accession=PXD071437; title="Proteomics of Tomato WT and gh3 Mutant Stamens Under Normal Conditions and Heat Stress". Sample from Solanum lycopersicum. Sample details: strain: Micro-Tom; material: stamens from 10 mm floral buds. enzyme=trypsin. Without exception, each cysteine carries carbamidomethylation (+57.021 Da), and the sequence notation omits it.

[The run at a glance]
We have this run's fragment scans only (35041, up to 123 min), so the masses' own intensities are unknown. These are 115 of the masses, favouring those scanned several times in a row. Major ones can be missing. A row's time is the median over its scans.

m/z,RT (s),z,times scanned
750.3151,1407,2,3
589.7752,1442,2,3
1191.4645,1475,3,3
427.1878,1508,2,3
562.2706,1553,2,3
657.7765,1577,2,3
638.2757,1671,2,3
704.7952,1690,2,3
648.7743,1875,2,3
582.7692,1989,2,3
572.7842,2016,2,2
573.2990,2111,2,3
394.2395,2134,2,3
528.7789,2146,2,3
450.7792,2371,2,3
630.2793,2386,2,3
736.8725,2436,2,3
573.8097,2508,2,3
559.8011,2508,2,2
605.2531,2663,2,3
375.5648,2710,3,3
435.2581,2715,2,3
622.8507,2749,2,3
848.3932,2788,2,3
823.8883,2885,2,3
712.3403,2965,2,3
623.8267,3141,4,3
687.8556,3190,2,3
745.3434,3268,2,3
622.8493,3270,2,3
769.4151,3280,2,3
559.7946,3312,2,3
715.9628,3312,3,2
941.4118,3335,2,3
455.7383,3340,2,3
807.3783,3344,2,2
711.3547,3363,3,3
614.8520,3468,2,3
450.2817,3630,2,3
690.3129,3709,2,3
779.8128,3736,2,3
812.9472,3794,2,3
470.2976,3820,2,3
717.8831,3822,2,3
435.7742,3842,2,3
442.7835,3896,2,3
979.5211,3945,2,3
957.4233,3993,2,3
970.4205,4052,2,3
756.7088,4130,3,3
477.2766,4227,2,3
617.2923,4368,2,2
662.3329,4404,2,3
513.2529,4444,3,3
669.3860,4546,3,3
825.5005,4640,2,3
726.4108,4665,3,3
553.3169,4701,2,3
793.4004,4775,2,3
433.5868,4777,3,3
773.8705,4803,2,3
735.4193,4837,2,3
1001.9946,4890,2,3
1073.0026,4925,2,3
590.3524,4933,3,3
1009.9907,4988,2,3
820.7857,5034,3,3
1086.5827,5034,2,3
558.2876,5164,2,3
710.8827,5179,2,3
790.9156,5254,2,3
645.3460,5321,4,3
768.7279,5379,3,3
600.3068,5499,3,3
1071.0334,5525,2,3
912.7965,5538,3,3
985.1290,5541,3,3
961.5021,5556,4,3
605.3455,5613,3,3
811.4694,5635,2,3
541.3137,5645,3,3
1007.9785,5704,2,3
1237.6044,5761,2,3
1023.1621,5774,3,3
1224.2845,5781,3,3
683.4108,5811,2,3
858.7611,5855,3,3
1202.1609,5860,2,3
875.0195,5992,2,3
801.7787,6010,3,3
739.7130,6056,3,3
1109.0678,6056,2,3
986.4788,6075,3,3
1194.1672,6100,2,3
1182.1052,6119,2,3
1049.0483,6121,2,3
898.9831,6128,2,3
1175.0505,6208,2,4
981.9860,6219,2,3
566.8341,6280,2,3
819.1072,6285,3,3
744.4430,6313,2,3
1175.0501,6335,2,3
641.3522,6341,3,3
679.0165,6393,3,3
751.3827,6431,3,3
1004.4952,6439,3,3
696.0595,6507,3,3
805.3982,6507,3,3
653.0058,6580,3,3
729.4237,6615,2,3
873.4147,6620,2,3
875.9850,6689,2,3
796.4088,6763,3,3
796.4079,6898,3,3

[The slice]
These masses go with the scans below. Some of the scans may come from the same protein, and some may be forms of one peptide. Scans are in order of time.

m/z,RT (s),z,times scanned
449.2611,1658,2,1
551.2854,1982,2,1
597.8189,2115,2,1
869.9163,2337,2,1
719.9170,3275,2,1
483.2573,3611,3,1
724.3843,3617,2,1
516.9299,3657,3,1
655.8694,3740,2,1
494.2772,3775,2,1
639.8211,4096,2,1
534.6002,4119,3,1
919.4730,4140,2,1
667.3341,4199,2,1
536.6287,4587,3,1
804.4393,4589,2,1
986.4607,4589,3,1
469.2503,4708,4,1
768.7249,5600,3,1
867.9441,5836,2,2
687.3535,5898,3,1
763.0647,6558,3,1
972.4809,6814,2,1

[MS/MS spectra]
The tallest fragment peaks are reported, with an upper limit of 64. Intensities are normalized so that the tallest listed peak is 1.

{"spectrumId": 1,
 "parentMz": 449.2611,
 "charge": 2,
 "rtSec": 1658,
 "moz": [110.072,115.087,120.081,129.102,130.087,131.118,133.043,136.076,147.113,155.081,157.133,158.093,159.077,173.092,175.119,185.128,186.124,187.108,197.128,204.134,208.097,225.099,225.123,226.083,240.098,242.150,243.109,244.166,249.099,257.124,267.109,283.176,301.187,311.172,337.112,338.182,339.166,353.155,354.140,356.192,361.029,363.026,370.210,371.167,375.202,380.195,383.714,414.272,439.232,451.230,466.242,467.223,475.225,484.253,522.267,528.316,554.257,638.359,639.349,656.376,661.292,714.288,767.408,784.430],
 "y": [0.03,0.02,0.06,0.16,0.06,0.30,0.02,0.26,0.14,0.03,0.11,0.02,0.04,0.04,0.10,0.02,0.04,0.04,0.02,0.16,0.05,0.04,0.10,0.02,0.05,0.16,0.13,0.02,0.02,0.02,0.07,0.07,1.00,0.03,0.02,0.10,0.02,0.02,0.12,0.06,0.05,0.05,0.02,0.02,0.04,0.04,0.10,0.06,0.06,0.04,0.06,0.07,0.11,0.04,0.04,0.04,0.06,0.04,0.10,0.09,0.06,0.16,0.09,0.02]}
Ions assigned: y(1)-H2O 129.102, y(1)-NH3 130.087, y(1) 147.113, internal PG 155.081, y(2)-H2O 186.124, y(2)-NH3 187.108, y(2) 204.134, b(2)-NH3 225.123, b(2) 242.150, internal QN 243.109, internal QQ 257.124, y(3)-H2O 283.176, y(3) 301.187, internal QNI 356.192, b(3) 370.210, internal QQN 371.167, y(4) 414.272, b(4)-H2O 466.242, b(4)-NH3 467.223, b(4) 484.253, y(5) 528.316, y(6)-NH3 639.349, y(6) 656.376, y(7)-NH3 767.408, y(7) 784.430
Proposed peptide: LQQNIPGK [very strong, 99%]
Protein: Acyl-coenzyme A oxidase (Acx1A, Q5D8D3)
Probably mixed in: EHIAAYGEGNER/3 at m/z 449.21, with y(1) 175.119, b(2) 267.109, b(3) 380.195, b(4) 451.230, y(4) 475.225, b(5) 522.267, y(6) 661.292

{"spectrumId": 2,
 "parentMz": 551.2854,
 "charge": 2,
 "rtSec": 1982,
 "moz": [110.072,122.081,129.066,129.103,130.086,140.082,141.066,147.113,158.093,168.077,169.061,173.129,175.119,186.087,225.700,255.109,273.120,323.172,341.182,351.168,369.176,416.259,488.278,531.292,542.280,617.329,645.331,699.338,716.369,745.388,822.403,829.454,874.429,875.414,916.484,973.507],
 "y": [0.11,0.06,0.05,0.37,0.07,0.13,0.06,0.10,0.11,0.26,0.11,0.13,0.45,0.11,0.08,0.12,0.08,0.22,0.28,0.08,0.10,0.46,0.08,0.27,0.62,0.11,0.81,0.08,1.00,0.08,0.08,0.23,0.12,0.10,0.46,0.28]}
Ions assigned: a(2) 158.093, b(2)-H2O 168.077, b(2)-NH3 169.061, y(1) 175.119, b(2) 186.087, b(3)-H2O 255.109, b(3) 273.120, y(5)++ 323.172, b(4)-NH3 369.176, y(3) 416.259, y(4) 531.292, prec-H2O++ 542.280, y(5) 645.331, y(6)-NH3 699.338, y(6) 716.369, y(7) 829.454, y(8) 916.484, y(9) 973.507
Proposed peptide: QGSLANDQLR [very strong, 99%]
Protein: Acyl-coenzyme A oxidase (Acx1A, Q5D8D3)

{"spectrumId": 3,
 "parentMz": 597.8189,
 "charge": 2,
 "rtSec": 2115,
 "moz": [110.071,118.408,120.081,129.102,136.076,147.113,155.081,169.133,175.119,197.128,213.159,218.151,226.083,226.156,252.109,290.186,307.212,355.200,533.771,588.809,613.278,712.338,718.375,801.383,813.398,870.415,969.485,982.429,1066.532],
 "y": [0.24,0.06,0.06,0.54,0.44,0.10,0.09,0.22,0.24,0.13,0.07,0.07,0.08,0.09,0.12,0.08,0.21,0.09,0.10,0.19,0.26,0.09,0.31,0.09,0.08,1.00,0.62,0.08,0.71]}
Ions assigned: immonium Y 136.076, internal PV-CO 169.133, y(1) 175.119, internal PV 197.128, b(2) 226.156, b(3)-H2O 307.212, internal PVGT 355.200, y(10)++ 533.771, prec-H2O++ 588.809, y(5) 613.278, y(6) 712.338, y(7) 813.398, y(8) 870.415, y(9) 969.485, y(10) 1066.532
Proposed peptide: KPVGTVSYMGR [very strong, 99%]
Protein: Acyl-coenzyme A oxidase (Acx1A, Q5D8D3)

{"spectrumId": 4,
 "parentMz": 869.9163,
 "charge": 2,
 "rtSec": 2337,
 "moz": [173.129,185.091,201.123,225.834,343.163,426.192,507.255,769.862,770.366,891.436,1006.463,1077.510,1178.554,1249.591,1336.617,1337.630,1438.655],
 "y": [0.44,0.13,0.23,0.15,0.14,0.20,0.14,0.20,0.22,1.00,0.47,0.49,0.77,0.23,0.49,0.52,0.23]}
Ions assigned: a(2) 173.129, b(2) 201.123, y(14)++ 769.862, y(14)++ 13C 770.366, y(7) 891.436, y(8) 1006.463, y(9) 1077.510, y(10) 1178.554, y(11) 1249.591, y(12) 1336.617, y(12) 13C 1337.630
Proposed peptide: SLTTSATADGIEECRK [strong, 90%]
Protein: Acyl-coenzyme A oxidase (Acx1A, Q5D8D3)

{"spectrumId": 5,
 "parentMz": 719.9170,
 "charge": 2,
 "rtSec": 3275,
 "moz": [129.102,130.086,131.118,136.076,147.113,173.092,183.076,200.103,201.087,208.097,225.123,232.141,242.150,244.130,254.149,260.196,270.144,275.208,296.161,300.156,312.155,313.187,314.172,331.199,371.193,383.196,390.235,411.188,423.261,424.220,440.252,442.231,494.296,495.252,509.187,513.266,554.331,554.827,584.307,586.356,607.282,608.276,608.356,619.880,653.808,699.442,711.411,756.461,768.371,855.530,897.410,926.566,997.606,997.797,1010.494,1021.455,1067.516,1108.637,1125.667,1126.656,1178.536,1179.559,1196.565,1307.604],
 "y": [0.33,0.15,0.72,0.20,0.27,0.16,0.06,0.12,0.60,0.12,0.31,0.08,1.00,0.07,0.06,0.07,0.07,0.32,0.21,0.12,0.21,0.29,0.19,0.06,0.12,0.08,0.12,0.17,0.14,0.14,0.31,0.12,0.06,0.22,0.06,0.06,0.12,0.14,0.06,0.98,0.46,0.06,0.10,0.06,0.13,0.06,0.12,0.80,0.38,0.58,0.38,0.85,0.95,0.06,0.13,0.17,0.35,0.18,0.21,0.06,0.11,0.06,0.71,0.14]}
Ions assigned: y(1)-H2O 129.102, y(1)-NH3 130.086, y(1) 147.113, a(2) 173.092, b(2)-H2O 183.076, internal QA 200.103, b(2) 201.087, internal DK 244.130, y(2) 275.208, b(3)-H2O 296.161, internal PVD 312.155, internal ALQ 313.187, b(3) 314.172, y(3) 390.235, b(4)-H2O 424.220, internal PVDK 440.252, b(4) 442.231, b(5)-H2O 495.252, b(5) 513.266, y(11)-H2O++ 554.331, y(11)-NH3++ 554.827, b(6) 584.307, y(5) 586.356, y(12)++ 619.880, y(6) 699.442, prec-NH3++ 711.411, y(7) 756.461, y(8) 855.530, y(9) 926.566, y(10) 997.606, y(11)-NH3 1108.637, y(11) 1125.667
Proposed peptide: EALQAAVGLPVDKK [very strong, 99%]
Protein: Starch synthase, chloroplastic/amyloplastic (A0A3Q7IRF5)
Probably mixed in: LQEGLECGGAYLK/2 at m/z 719.36, with b(2) 242.150, y(2) 260.196, b(3) 371.193, y(3) 423.261, y(4) 494.296, y(7) 768.371, y(8) 897.410, y(9) 1010.494, y(10) 1067.516, y(11) 1196.565

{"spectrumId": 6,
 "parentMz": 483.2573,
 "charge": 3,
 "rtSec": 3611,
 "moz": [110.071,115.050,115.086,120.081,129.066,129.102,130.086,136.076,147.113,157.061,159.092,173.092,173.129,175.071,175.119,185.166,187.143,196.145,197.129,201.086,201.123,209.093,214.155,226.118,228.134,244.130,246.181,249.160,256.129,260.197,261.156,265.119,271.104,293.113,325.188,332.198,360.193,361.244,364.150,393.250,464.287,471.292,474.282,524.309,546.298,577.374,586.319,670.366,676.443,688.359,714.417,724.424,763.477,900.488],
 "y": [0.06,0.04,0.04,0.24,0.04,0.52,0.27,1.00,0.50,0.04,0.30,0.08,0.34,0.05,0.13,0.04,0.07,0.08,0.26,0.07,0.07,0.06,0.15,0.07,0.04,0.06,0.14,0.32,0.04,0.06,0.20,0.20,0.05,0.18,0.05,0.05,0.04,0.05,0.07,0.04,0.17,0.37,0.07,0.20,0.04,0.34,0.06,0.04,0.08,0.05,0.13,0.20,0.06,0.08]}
Ions assigned: y(1)-H2O 129.102, y(1)-NH3 130.086, immonium Y 136.076, y(1) 147.113, immonium W 159.092, internal EA-CO 173.092, internal EA 201.086, internal LN 228.134, y(2)-NH3 244.130, a(2) 249.160, y(2) 261.156, internal YE-CO 265.119, internal YE 293.113, internal PLN 325.188, internal YEA 364.150, y(4) 471.292, y(5) 586.319, y(6) 714.417, y(7) 900.488
Proposed peptide: LYEAAWKDPLNK [very strong, 99%]
Protein: Acyl-coenzyme A oxidase (Acx1A, Q5D8D3)
Probably mixed in: GGSSVIAFVK/2 at m/z 482.78, with b(2) 115.050, y(2) 246.181, y(3) 393.250, y(4) 464.287, y(5) 577.374, y(6) 676.443, y(7) 763.477

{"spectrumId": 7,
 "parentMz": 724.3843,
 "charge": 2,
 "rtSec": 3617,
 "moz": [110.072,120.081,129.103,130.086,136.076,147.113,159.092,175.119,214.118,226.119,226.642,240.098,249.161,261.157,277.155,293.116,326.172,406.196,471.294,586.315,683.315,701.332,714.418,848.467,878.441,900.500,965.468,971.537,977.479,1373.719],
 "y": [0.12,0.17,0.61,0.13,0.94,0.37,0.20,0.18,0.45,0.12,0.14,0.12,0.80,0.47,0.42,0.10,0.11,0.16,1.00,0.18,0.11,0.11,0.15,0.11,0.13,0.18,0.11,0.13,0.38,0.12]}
Same neutral mass as scan 6, at another charge and at about the same time. Recurring here: that scan's y(1), y(2), y(4), y(5), y(6) and y(7).
Ions assigned: y(1)-H2O 129.103, y(1)-NH3 130.086, immonium Y 136.076, y(1) 147.113, immonium W 159.092, a(2) 249.161, y(2) 261.157, b(2) 277.155, internal YE 293.116, internal DPL 326.172, b(3) 406.196, y(4) 471.294, y(5) 586.315, y(6) 714.418, y(7) 900.500, y(8) 971.537, b(8) 977.479
Proposed peptide: LYEAAWKDPLNK [very strong, 99%]
Protein: Acyl-coenzyme A oxidase (Acx1A, Q5D8D3)

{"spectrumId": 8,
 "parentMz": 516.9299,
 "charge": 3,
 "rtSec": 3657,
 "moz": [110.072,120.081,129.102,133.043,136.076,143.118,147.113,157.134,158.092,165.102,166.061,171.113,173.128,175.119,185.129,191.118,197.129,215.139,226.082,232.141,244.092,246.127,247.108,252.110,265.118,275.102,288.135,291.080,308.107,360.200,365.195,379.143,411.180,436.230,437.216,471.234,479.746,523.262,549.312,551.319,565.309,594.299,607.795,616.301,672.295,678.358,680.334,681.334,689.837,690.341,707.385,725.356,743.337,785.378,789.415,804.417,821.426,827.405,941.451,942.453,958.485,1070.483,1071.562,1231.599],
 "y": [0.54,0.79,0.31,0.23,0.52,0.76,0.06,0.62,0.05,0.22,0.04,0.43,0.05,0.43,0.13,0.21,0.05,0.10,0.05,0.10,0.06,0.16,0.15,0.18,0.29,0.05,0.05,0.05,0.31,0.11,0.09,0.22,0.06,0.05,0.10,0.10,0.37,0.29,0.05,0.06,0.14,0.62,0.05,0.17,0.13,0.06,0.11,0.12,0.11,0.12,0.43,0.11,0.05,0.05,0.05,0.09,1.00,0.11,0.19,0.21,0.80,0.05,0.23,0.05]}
Ions assigned: immonium H 110.072, immonium F 120.081, immonium C(cam) 133.043, immonium Y 136.076, a(2) 143.118, y(1)-NH3 158.092, b(2) 171.113, y(1) 175.119, y(2) 232.141, internal HN 252.110, internal FC 308.107, y(3) 360.200, internal IHN 365.195, internal AFC 379.143, internal CIH 411.180, internal HNIA 436.230, y(8)-NH3++ 471.234, y(8)++ 479.746, y(4) 523.262, y(5) 594.299, y(10)-NH3++ 607.795, y(10)++ 616.301, y(11)++ 689.837, y(11)++ 13C 690.341, y(6) 707.385, y(12)++ 725.356, y(7) 821.426, y(8)-NH3 941.451, y(8)-NH3 13C 942.453, y(8) 958.485, y(9) 1071.562, y(10) 1231.599
Proposed peptide: VAFCIHNIAYQGR [very strong, 99%]
Protein: Starch synthase, chloroplastic/amyloplastic (A0A3Q7IRF5)
Probably mixed in: ALEYENFDKFDR/3 at m/z 516.24, with b(2) 185.129, y(3) 437.216, y(4) 565.309, y(5) 680.334, y(6) 827.405, y(8) 1070.483

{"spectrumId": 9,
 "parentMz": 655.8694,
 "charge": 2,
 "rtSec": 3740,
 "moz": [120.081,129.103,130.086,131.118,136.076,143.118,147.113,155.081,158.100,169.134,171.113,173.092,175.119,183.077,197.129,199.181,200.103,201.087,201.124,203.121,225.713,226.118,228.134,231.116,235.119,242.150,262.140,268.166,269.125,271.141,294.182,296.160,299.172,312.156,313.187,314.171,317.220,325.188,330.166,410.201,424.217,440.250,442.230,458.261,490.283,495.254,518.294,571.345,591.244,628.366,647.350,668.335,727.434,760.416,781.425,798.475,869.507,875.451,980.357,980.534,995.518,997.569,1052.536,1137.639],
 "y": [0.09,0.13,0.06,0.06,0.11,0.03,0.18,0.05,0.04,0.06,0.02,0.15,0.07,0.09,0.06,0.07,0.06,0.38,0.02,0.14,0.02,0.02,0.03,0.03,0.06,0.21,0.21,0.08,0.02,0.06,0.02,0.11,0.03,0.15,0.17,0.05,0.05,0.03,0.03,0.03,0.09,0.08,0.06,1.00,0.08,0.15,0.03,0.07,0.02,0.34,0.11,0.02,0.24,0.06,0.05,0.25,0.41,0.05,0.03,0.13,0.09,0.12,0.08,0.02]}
Relative to scan 5, the neutral mass is about 128.10 Da lighter. Recurring here: that scan's b(2), b(3), b(4) and y(1). Moved by the same mass: that scan's y(3) to 262.140 (y(2) here), y(5) to 458.261 (y(4) here), y(6) to 571.345 (y(5) here), y(7) to 628.366 (y(6) here), y(8) to 727.434 (y(7) here).
Ions assigned: y(1)-H2O 129.103, y(1)-NH3 130.086, internal AV-CO 143.118, y(1) 147.113, internal PV-CO 169.134, internal AV 171.113, a(2) 173.092, b(2)-H2O 183.077, internal PV 197.129, internal QA 200.103, b(2) 201.087, internal AVG 228.134, internal LQ 242.150, y(2) 262.140, internal GLP 268.166, internal QAA 271.141, b(3)-H2O 296.160, internal AAVG 299.172, internal PVD 312.156, internal ALQ 313.187, b(3) 314.171, b(4)-H2O 424.217, y(4)-H2O 440.250, b(4) 442.230, y(4) 458.261, y(10)-H2O++ 490.283, b(5)-H2O 495.254, y(5) 571.345, y(6) 628.366, prec-NH3++ 647.350, y(7) 727.434, y(8) 798.475, y(9) 869.507, y(10)-NH3 980.534, y(10) 997.569
Proposed peptide: EALQAAVGLPVDK [very strong, 99%]
Protein: Starch synthase, chloroplastic/amyloplastic (A0A3Q7IRF5)
Probably mixed in: ERPIGDLVDGLK/2 at m/z 656.37, with y(3) 317.220, b(6) 668.335, b(7) 781.425, b(9) 995.518, b(10) 1052.536

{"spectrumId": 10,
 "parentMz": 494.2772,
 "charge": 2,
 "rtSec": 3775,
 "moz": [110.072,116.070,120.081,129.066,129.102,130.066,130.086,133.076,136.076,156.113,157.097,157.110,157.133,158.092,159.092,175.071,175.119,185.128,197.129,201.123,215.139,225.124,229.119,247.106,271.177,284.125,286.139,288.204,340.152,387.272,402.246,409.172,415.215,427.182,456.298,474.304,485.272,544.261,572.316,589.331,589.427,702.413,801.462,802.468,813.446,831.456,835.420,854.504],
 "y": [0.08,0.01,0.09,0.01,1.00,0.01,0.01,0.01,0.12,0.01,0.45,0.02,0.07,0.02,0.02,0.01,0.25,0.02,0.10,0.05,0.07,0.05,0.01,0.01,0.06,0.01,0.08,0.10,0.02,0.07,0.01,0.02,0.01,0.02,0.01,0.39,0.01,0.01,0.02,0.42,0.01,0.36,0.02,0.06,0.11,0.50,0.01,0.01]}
Ions assigned: a(2) 129.102, b(2) 157.097, y(1)-H2O 157.110, y(1)-NH3 158.092, y(1) 175.119, internal VE-CO 201.123, internal VE 229.119, y(2)-NH3 271.177, b(3) 286.139, y(2) 288.204, y(3) 387.272, y(4)-H2O 456.298, y(4) 474.304, prec-H2O++ 485.272, y(5) 589.331, y(6) 702.413, y(7) 831.456
Proposed peptide: GVELDSVLR [very strong, 99%]
Protein: Starch synthase, chloroplastic/amyloplastic (A0A3Q7IRF5)

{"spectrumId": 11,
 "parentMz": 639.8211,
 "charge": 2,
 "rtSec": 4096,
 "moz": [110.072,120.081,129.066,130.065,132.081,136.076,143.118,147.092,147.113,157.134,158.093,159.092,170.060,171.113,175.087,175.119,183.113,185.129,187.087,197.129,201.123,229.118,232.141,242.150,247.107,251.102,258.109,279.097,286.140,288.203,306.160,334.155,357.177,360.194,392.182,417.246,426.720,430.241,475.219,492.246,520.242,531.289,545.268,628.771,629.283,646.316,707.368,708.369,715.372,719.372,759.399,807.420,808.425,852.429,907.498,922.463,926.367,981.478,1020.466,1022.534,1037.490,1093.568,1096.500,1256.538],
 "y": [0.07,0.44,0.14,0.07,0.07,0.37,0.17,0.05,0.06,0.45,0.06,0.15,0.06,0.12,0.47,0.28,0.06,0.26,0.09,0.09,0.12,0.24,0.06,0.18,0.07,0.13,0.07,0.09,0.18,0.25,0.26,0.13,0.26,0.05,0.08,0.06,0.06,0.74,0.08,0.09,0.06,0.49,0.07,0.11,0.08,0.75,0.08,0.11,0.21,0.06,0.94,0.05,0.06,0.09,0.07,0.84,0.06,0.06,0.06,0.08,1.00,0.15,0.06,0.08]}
Ions assigned: b(2) 129.066, immonium Y 136.076, internal GL-CO 143.118, y(1)-NH3 158.093, internal GL 171.113, y(1) 175.119, internal LD-CO 201.123, internal LD 229.118, b(3) 242.150, internal DY-CO 251.102, internal DY 279.097, internal GLD 286.140, y(2) 288.203, b(4) 357.177, internal LDY 392.182, y(3) 417.246, a(5) 492.246, b(5) 520.242, y(4) 531.289, y(5)-NH3 629.283, y(5) 646.316, y(6) 759.399, y(7) 922.463, y(8)-NH3 1020.466, y(8) 1037.490
Proposed peptide: AGLDYLDNELR [very strong, 99%]
Protein: Starch synthase, chloroplastic/amyloplastic (A0A3Q7IRF5)

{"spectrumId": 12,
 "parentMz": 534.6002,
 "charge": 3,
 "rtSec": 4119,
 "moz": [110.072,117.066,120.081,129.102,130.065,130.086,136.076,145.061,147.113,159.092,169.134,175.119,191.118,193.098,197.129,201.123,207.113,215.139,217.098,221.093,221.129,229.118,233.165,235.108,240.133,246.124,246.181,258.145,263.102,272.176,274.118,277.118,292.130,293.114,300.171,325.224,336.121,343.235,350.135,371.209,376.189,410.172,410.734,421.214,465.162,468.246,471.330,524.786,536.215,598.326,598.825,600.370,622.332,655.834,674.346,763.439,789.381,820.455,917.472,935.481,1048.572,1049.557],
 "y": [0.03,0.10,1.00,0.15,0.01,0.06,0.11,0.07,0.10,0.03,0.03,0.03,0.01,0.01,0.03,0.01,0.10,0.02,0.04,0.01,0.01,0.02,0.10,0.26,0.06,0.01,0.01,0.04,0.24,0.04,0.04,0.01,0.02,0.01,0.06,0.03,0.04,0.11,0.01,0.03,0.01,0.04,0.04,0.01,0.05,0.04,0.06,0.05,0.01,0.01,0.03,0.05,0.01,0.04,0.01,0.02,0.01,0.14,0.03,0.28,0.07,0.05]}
Ions assigned: a(2) 117.066, immonium F 120.081, y(1)-H2O 129.102, y(1)-NH3 130.086, immonium Y 136.076, b(2) 145.061, y(1) 147.113, internal PV-CO 169.134, internal GY-CO 193.098, internal PV 197.129, internal ID-CO 201.123, internal SF-CO 207.113, internal SF-H2O 217.098, internal GY 221.093, internal ID 229.118, internal SF 235.108, internal EK-H2O 240.133, y(2) 246.181, internal EK 258.145, internal FD 263.102, b(3)-H2O 274.118, b(3) 292.130, internal YE 293.114, y(3)-H2O 325.224, internal DGY 336.121, y(3) 343.235, internal SFD 350.135, internal DFI 376.189, internal FDF 410.172, y(7)++ 410.734, internal DGYE 465.162, y(8)++ 468.246, y(4) 471.330, y(9)++ 524.786, b(5)-H2O 536.215, y(10)++ 598.326, y(5) 600.370, y(11)++ 655.834, y(6) 763.439, y(7) 820.455, y(8)-H2O 917.472, y(8) 935.481, y(9) 1048.572
Proposed peptide: GSFDFIDGYEKPVK [very strong, 99%]
Protein: Starch synthase, chloroplastic/amyloplastic (A0A3Q7IRF5)

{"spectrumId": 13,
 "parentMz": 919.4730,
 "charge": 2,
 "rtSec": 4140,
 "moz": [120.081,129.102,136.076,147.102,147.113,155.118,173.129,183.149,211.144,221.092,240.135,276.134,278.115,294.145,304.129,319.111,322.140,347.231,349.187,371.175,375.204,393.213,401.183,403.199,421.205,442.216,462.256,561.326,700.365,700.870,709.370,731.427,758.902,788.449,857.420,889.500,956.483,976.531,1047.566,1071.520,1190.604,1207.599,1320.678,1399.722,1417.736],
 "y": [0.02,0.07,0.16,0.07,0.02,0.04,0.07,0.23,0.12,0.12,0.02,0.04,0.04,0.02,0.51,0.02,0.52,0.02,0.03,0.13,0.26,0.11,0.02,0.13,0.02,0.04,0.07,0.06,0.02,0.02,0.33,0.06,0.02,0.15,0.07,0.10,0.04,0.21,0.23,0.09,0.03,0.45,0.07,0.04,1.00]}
Ions assigned: y(1)-H2O 129.102, immonium Y 136.076, y(1) 147.113, internal PI-CO 183.149, internal PI 211.144, b(2) 221.092, a(3) 294.145, b(3)-H2O 304.129, b(3) 322.140, y(3) 347.231, internal PIC 371.175, a(4) 393.213, b(4)-H2O 403.199, b(4) 421.205, y(4) 462.256, y(5) 561.326, y(14)-H2O++ 700.365, y(14)-H2O++ 13C 700.870, y(14)++ 709.370, y(7) 731.427, y(15)++ 758.902, y(8) 788.449, y(9) 889.500, y(10) 976.531, y(11) 1047.566, y(12) 1207.599, y(13) 1320.678, y(14)-H2O 1399.722, y(14) 1417.736
Proposed peptide: YGTVPICASTGGLVDTVK [very strong, 99%]
Protein: Starch synthase, chloroplastic/amyloplastic (A0A3Q7IRF5)

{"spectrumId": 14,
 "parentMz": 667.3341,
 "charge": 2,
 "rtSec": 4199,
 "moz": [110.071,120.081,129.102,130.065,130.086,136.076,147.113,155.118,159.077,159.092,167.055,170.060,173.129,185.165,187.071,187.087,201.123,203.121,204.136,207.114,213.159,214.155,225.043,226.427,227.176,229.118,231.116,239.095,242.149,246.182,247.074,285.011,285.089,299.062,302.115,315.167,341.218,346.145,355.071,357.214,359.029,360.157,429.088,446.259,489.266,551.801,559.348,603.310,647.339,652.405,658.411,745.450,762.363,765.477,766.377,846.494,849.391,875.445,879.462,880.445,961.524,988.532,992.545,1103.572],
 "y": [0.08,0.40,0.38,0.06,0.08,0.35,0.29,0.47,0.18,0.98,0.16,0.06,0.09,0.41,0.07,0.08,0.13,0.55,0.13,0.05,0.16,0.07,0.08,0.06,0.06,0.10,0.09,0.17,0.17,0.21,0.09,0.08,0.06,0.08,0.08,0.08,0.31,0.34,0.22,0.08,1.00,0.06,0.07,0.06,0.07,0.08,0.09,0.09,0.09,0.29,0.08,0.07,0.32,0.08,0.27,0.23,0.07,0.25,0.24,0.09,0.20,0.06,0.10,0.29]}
Ions assigned: y(1)-H2O 129.102, y(1)-NH3 130.086, y(1) 147.113, a(2) 159.077, immonium W 159.092, b(2) 187.071, y(2) 246.182, y(3)-H2O 357.214, y(5) 559.348, y(6) 658.411, y(7) 745.450, y(8) 846.494, y(9) 961.524
Proposed peptide: DAWDTSVALEVK [very strong, 99%]
Protein: Starch synthase, chloroplastic/amyloplastic (A0A3Q7IRF5)

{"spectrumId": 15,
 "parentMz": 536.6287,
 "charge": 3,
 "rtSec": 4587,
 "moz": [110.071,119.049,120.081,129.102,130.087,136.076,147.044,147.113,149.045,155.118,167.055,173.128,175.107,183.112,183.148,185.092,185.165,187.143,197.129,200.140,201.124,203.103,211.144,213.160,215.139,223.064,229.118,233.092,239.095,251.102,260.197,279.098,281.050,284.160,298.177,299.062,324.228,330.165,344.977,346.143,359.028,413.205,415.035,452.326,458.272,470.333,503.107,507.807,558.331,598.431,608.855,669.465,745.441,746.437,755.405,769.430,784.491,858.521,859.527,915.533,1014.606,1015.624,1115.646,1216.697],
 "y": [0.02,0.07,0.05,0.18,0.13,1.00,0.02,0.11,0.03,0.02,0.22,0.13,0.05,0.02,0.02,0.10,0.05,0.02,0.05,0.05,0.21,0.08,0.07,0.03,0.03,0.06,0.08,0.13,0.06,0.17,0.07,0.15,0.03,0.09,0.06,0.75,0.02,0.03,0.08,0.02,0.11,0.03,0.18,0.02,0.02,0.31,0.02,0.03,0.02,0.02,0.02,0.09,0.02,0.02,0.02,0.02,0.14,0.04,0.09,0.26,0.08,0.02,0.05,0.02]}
Ions assigned: y(1)-H2O 129.102, y(1)-NH3 130.087, immonium Y 136.076, y(1) 147.113, internal TV-CO 173.128, internal TT-CO 175.107, internal TV-H2O 183.112, internal PL-CO 183.148, internal TT-H2O 185.092, y(3)++ 187.143, internal IT-H2O 197.129, internal AK 200.140, internal TV 201.124, internal TT 203.103, internal PL 211.144, internal IT 215.139, internal DI 229.118, a(2) 251.102, y(2) 260.197, b(2) 279.098, internal PLL 324.228, internal DIT 330.165, internal VMD 346.143, y(4)-H2O 452.326, y(8)++ 458.272, y(4) 470.333, y(9)++ 507.807, y(10)++ 558.331, y(5) 598.431, y(11)++ 608.855, y(6) 669.465, y(7) 784.491, y(8) 915.533, y(9) 1014.606, y(10) 1115.646, y(11) 1216.697
Proposed peptide: YDITTVMDAKPLLK [very strong, 99%]
Protein: a variant or close relative of Starch synthase, chloroplastic/amyloplastic (A0A3Q7IRF5)

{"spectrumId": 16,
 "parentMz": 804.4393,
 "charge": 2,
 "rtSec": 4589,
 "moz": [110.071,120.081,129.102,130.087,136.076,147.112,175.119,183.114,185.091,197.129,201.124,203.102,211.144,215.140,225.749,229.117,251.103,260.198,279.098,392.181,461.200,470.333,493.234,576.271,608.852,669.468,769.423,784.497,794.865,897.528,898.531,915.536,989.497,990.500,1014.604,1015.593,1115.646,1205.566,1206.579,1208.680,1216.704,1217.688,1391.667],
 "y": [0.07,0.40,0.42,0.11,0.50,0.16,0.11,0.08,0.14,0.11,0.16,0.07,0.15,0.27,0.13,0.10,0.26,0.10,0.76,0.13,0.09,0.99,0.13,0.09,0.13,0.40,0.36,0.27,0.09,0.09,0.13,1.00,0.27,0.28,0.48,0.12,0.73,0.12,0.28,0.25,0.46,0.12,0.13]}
The same neutral mass as scan 15, in a different charge state and at about the same time. The peaks in common include that scan's y(4), y(6), y(7), y(8), y(9), y(10), y(11) and y(11)++.
Ions assigned: y(1)-H2O 129.102, y(1)-NH3 130.087, immonium Y 136.076, y(1) 147.112, internal TV-H2O 183.114, internal TT-H2O 185.091, internal IT-H2O 197.129, internal TV 201.124, internal TT 203.102, internal PL 211.144, internal IT 215.140, internal DI 229.117, a(2) 251.103, y(2) 260.198, b(2) 279.098, b(3) 392.181, y(4) 470.333, b(4) 493.234, b(5)-H2O 576.271, y(11)++ 608.852, y(6) 669.468, y(7) 784.497, y(8)-H2O 897.528, y(8) 915.536, y(9) 1014.604, y(10) 1115.646, y(11) 1216.704
Proposed peptide: YDITTVMDAKPLLK [very strong, 99%]
Protein: a variant or close relative of Starch synthase, chloroplastic/amyloplastic (A0A3Q7IRF5)

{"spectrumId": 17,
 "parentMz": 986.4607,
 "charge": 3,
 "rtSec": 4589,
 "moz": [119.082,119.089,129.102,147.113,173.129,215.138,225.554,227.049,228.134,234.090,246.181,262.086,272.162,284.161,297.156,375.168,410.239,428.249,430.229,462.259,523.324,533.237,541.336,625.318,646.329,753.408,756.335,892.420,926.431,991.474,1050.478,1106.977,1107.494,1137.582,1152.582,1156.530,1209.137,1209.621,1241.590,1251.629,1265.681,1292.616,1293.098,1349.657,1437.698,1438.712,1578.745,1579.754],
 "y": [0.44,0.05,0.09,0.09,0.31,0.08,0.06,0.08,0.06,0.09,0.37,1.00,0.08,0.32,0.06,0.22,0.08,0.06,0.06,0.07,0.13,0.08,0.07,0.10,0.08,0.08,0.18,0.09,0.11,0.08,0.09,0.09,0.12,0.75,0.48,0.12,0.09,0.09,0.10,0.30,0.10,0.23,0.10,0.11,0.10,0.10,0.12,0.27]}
Ions assigned: y(1)-H2O 129.102, y(1) 147.113, internal IT 215.138, a(2) 234.090, y(2) 246.181, b(2) 262.086, internal ITG 272.162, b(3) 375.168, y(4) 462.259, b(5) 533.237, y(5) 625.318, b(6) 646.329, y(6) 753.408, y(19)++ 1106.977, y(10) 1137.582, y(20)++ 1156.530, y(22)++ 1241.590, y(11) 1251.629, y(12) 1437.698, y(12) 13C 1438.712
Proposed peptide: TCITGIVNGMDTQEWNPATDKYTDVK [very strong, 99%]
Protein: Starch synthase, chloroplastic/amyloplastic (A0A3Q7IRF5)

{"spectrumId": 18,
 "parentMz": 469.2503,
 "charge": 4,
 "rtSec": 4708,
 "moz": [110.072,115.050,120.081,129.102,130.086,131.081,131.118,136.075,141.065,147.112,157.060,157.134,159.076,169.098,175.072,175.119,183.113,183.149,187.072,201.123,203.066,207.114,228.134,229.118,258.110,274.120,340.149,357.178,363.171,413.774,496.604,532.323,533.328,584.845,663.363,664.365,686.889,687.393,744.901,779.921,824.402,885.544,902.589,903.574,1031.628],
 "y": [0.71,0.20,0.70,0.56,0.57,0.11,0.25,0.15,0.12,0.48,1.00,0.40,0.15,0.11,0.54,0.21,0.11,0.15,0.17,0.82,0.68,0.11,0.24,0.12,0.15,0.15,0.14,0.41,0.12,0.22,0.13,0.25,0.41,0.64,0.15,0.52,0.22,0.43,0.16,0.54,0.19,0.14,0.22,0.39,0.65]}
Ions assigned: immonium H 110.072, immonium F 120.081, y(1)-H2O 129.102, y(1)-NH3 130.086, immonium Y 136.075, y(1) 147.112, internal AD-CO 159.076, a(2) 175.072, internal AD 187.072, internal DI-CO 201.123, b(2) 203.066, internal DI 229.118, internal IADG 357.178, y(12)+++ 496.604, y(9)++ 584.845, y(11)++ 686.889, y(13)++ 779.921, y(7) 902.589, y(8) 1031.628
Proposed peptide: SDIADGFHEYIRPLLK [very strong, 99%]
Protein: Acyl-coenzyme A oxidase (Acx1A, Q5D8D3)

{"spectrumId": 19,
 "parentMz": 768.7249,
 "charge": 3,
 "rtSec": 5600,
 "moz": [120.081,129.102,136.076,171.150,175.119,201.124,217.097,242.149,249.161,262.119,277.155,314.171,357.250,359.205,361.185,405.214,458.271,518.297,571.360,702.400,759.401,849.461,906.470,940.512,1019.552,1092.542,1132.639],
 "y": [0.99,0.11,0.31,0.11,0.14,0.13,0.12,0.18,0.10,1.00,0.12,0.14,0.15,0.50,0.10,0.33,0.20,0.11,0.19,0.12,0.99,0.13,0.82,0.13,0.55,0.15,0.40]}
Ions assigned: immonium F 120.081, y(1) 175.119, b(2) 262.119, y(3) 359.205, b(3) 361.185, y(4) 458.271, y(5) 571.360, y(6) 702.400, y(7) 849.461, y(10) 1092.542
Proposed peptide: FNVPLAHM[Oxidation]ITAGADFMLVPSR selected as M+1 [strong, 90%]
Protein: Starch synthase, chloroplastic/amyloplastic (A0A3Q7IRF5)

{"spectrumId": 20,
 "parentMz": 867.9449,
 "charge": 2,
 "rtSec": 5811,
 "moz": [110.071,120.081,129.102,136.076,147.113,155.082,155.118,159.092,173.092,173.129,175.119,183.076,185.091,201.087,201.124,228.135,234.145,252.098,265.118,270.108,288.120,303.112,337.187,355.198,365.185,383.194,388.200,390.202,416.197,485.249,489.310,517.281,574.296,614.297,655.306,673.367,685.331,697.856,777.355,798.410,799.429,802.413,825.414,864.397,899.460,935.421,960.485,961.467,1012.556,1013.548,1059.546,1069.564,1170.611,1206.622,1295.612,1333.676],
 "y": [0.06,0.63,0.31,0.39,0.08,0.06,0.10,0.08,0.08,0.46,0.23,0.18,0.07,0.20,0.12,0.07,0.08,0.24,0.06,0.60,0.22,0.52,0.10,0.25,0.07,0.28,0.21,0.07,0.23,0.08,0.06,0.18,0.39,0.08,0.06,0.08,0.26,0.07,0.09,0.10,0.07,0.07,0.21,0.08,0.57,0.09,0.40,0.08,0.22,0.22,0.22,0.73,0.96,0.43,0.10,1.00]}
Ions assigned: immonium F 120.081, y(1)-H2O 129.102, y(1) 147.113, immonium W 159.092, y(2) 234.145, b(3) 303.112, internal EVGP 383.194, a(4) 388.200, b(4) 416.197, y(4) 517.281, y(5) 574.296, y(6) 673.367, y(7) 802.413, y(9) 960.485, y(10) 1059.546, y(11) 1206.622
Proposed peptide: GMNLIFVGTEVGPWSK [very strong, 99%]
Protein: Starch synthase, chloroplastic/amyloplastic (A0A3Q7IRF5)
Probably mixed in: EASIYTGITIAEYFR/2 at m/z 867.44, with y(1) 175.119, b(2) 201.087, b(3) 288.120, y(3) 485.249, y(4) 614.297, y(5) 685.331, y(6) 798.410, y(7) 899.460, y(9) 1069.564, y(10) 1170.611, y(11) 1333.676

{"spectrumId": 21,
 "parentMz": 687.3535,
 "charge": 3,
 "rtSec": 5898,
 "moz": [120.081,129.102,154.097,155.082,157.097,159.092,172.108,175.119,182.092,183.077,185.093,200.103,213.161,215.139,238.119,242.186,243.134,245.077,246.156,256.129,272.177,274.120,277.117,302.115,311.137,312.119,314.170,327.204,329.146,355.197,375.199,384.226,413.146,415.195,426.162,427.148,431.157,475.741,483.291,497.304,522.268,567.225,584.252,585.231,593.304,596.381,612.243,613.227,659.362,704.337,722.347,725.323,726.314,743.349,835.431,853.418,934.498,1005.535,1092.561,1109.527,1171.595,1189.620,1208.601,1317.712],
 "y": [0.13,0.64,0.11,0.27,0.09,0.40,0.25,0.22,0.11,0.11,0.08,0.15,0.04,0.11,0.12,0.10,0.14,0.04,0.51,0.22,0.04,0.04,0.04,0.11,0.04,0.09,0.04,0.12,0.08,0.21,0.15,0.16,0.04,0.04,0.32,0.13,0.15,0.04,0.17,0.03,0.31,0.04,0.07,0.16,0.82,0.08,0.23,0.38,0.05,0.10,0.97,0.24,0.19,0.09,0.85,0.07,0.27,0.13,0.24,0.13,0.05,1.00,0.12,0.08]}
Ions assigned: immonium F 120.081, internal PS-CO 157.097, immonium W 159.092, a(2) 172.108, y(1) 175.119, b(2)-H2O 182.092, b(2)-NH3 183.077, internal PS 185.093, b(2) 200.103, internal VL 213.161, internal LE-CO 215.139, internal PSA-H2O 238.119, internal LK 242.186, internal LE 243.134, internal ED 245.077, y(2) 246.156, internal PSA 256.129, internal DW-CO 274.120, internal FE 277.117, internal DW 302.115, b(3)-H2O 311.137, b(3)-NH3 312.119, internal LEA 314.170, b(3) 329.146, internal PSAV 355.197, y(3) 375.199, internal KPSA 384.226, internal EDW-H2O 413.146, internal DWL 415.195, b(4)-H2O 426.162, b(4)-NH3 427.148, internal EDW 431.157, b(8)-H2O++ 475.741, y(4) 522.268, y(5) 593.304, b(5)-H2O 612.243, b(5)-NH3 613.227, y(12)++ 659.362, y(6)-H2O 704.337, y(6) 722.347, b(6)-H2O 725.323, b(6)-NH3 726.314, y(7) 835.431, b(7)-H2O 853.418, y(8) 934.498, y(9) 1005.535, y(10) 1092.561, b(10)-NH3 1109.527, y(11) 1189.620, b(11)-NH3 1208.601, y(12) 1317.712
Proposed peptide: QAEDWLKPSAVLEAFEAR [very strong, 99%]
Protein: Acyl-coenzyme A oxidase (Acx1A, Q5D8D3)

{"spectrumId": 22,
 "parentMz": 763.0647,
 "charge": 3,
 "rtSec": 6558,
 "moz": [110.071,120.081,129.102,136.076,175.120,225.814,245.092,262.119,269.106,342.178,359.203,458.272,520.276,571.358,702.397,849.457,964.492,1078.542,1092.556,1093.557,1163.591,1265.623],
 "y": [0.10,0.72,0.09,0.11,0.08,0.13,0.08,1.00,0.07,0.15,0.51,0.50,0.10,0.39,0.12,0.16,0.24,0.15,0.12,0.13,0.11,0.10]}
Ions assigned: immonium H 110.071, immonium F 120.081, y(1) 175.120, b(2)-NH3 245.092, b(2) 262.119, internal HM 269.106, y(3)-NH3 342.178, y(3) 359.203, y(4) 458.272, y(5) 571.358, y(6) 702.397, y(7) 849.457, y(8) 964.492, y(10) 1092.556, y(10) 13C 1093.557, y(11) 1163.591
Proposed peptide: FNVPLAHMITAGADFMLVPSR [very strong, 99%]
Protein: Starch synthase, chloroplastic/amyloplastic (A0A3Q7IRF5)

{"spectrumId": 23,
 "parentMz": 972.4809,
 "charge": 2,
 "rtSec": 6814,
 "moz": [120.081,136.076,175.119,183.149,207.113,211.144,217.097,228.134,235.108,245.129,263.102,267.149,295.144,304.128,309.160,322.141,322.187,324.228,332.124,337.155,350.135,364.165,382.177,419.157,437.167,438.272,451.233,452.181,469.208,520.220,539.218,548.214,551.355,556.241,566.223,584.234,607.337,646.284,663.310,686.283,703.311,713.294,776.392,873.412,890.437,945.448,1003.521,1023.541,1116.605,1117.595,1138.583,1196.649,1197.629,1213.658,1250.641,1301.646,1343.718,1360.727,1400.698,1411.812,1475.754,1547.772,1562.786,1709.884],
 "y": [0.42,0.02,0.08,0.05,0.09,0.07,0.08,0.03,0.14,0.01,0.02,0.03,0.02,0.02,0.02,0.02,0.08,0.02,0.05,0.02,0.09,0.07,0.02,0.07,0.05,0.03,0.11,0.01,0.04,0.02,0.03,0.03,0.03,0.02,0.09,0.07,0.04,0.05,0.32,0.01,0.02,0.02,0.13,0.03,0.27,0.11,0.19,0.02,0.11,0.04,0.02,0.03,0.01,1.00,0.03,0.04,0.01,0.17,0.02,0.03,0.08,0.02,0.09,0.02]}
Ions assigned: immonium F 120.081, y(1) 175.119, internal PL-CO 183.149, a(2) 207.113, internal PL 211.144, b(2)-H2O 217.097, internal LN 228.134, b(2) 235.108, internal FP 245.129, internal DF 263.102, internal SFS-H2O 304.128, internal SFS 322.141, y(2) 322.187, internal PLL 324.228, internal FSD-H2O 332.124, internal FSD 350.135, b(3)-H2O 364.165, b(3) 382.177, internal SFSD 437.167, internal PLLN 438.272, y(3) 451.233, b(4) 469.208, internal PLLNL 551.355, a(5) 556.241, b(5)-H2O 566.223, b(5) 584.234, y(10)++ 607.337, y(5)-NH3 646.284, y(5) 663.310, b(6)-H2O 713.294, y(6) 776.392, y(7)-NH3 873.412, y(7) 890.437, y(8) 1003.521, y(9) 1116.605, y(10) 1213.658, y(11) 1360.727, y(12) 1475.754, y(13) 1562.786
Proposed peptide: FSFSDFPLLNLPDEFR [very strong, 99%]
Protein: Starch synthase, chloroplastic/amyloplastic (A0A3Q7IRF5)

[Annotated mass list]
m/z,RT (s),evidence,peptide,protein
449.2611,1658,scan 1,LQQNIPGK,Acx1A
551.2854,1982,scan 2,QGSLANDQLR,Acx1A
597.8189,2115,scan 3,KPVGTVSYMGR,Acx1A
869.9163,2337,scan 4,SLTTSATADGIEECRK,Acx1A
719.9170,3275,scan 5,EALQAAVGLPVDKK,"Starch synthase, chloroplastic/amyloplastic (A0A3Q7IRF5)"
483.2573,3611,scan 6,LYEAAWKDPLNK,Acx1A
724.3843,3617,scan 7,LYEAAWKDPLNK,Acx1A
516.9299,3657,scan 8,VAFCIHNIAYQGR,"Starch synthase, chloroplastic/amyloplastic (A0A3Q7IRF5)"
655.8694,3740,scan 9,EALQAAVGLPVDK,"Starch synthase, chloroplastic/amyloplastic (A0A3Q7IRF5)"
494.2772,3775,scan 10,GVELDSVLR,"Starch synthase, chloroplastic/amyloplastic (A0A3Q7IRF5)"
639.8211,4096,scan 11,AGLDYLDNELR,"Starch synthase, chloroplastic/amyloplastic (A0A3Q7IRF5)"
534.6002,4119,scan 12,GSFDFIDGYEKPVK,"Starch synthase, chloroplastic/amyloplastic (A0A3Q7IRF5)"
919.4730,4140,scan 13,YGTVPICASTGGLVDTVK,"Starch synthase, chloroplastic/amyloplastic (A0A3Q7IRF5)"
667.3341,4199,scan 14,DAWDTSVALEVK,"Starch synthase, chloroplastic/amyloplastic (A0A3Q7IRF5)"
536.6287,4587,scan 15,YDITTVMDAKPLLK,"a variant or close relative of Starch synthase, chloroplastic/amyloplastic (A0A3Q7IRF5)"
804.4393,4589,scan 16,YDITTVMDAKPLLK,"a variant or close relative of Starch synthase, chloroplastic/amyloplastic (A0A3Q7IRF5)"
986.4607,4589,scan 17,TCITGIVNGMDTQEWNPATDKYTDVK,"Starch synthase, chloroplastic/amyloplastic (A0A3Q7IRF5)"
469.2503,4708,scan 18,SDIADGFHEYIRPLLK,Acx1A
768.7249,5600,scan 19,FNVPLAHM[Oxidation]ITAGADFMLVPSR selected as M+1,"Starch synthase, chloroplastic/amyloplastic (A0A3Q7IRF5)"
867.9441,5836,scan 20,GMNLIFVGTEVGPWSK,"Starch synthase, chloroplastic/amyloplastic (A0A3Q7IRF5)"
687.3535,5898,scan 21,QAEDWLKPSAVLEAFEAR,Acx1A
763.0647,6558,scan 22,FNVPLAHMITAGADFMLVPSR,"Starch synthase, chloroplastic/amyloplastic (A0A3Q7IRF5)"
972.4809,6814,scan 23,FSFSDFPLLNLPDEFR,"Starch synthase, chloroplastic/amyloplastic (A0A3Q7IRF5)"

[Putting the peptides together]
- Scans 1, 2, 3, 4, 6, 7, 18 and 21: 7 peptides of Acyl-coenzyme A oxidase (Acx1A, Q5D8D3). These scans cover residues 382-397, 450-460, 473-490, 539-546, 581-590 and 629-656 of its 664 residues.
- Scans 5, 8, 9, 10, 11, 12, 13, 14, 15, 16, 17, 19, 20, 22 and 23: 13 peptides of Starch synthase, chloroplastic/amyloplastic (A0A3Q7IRF5) or of its close relatives.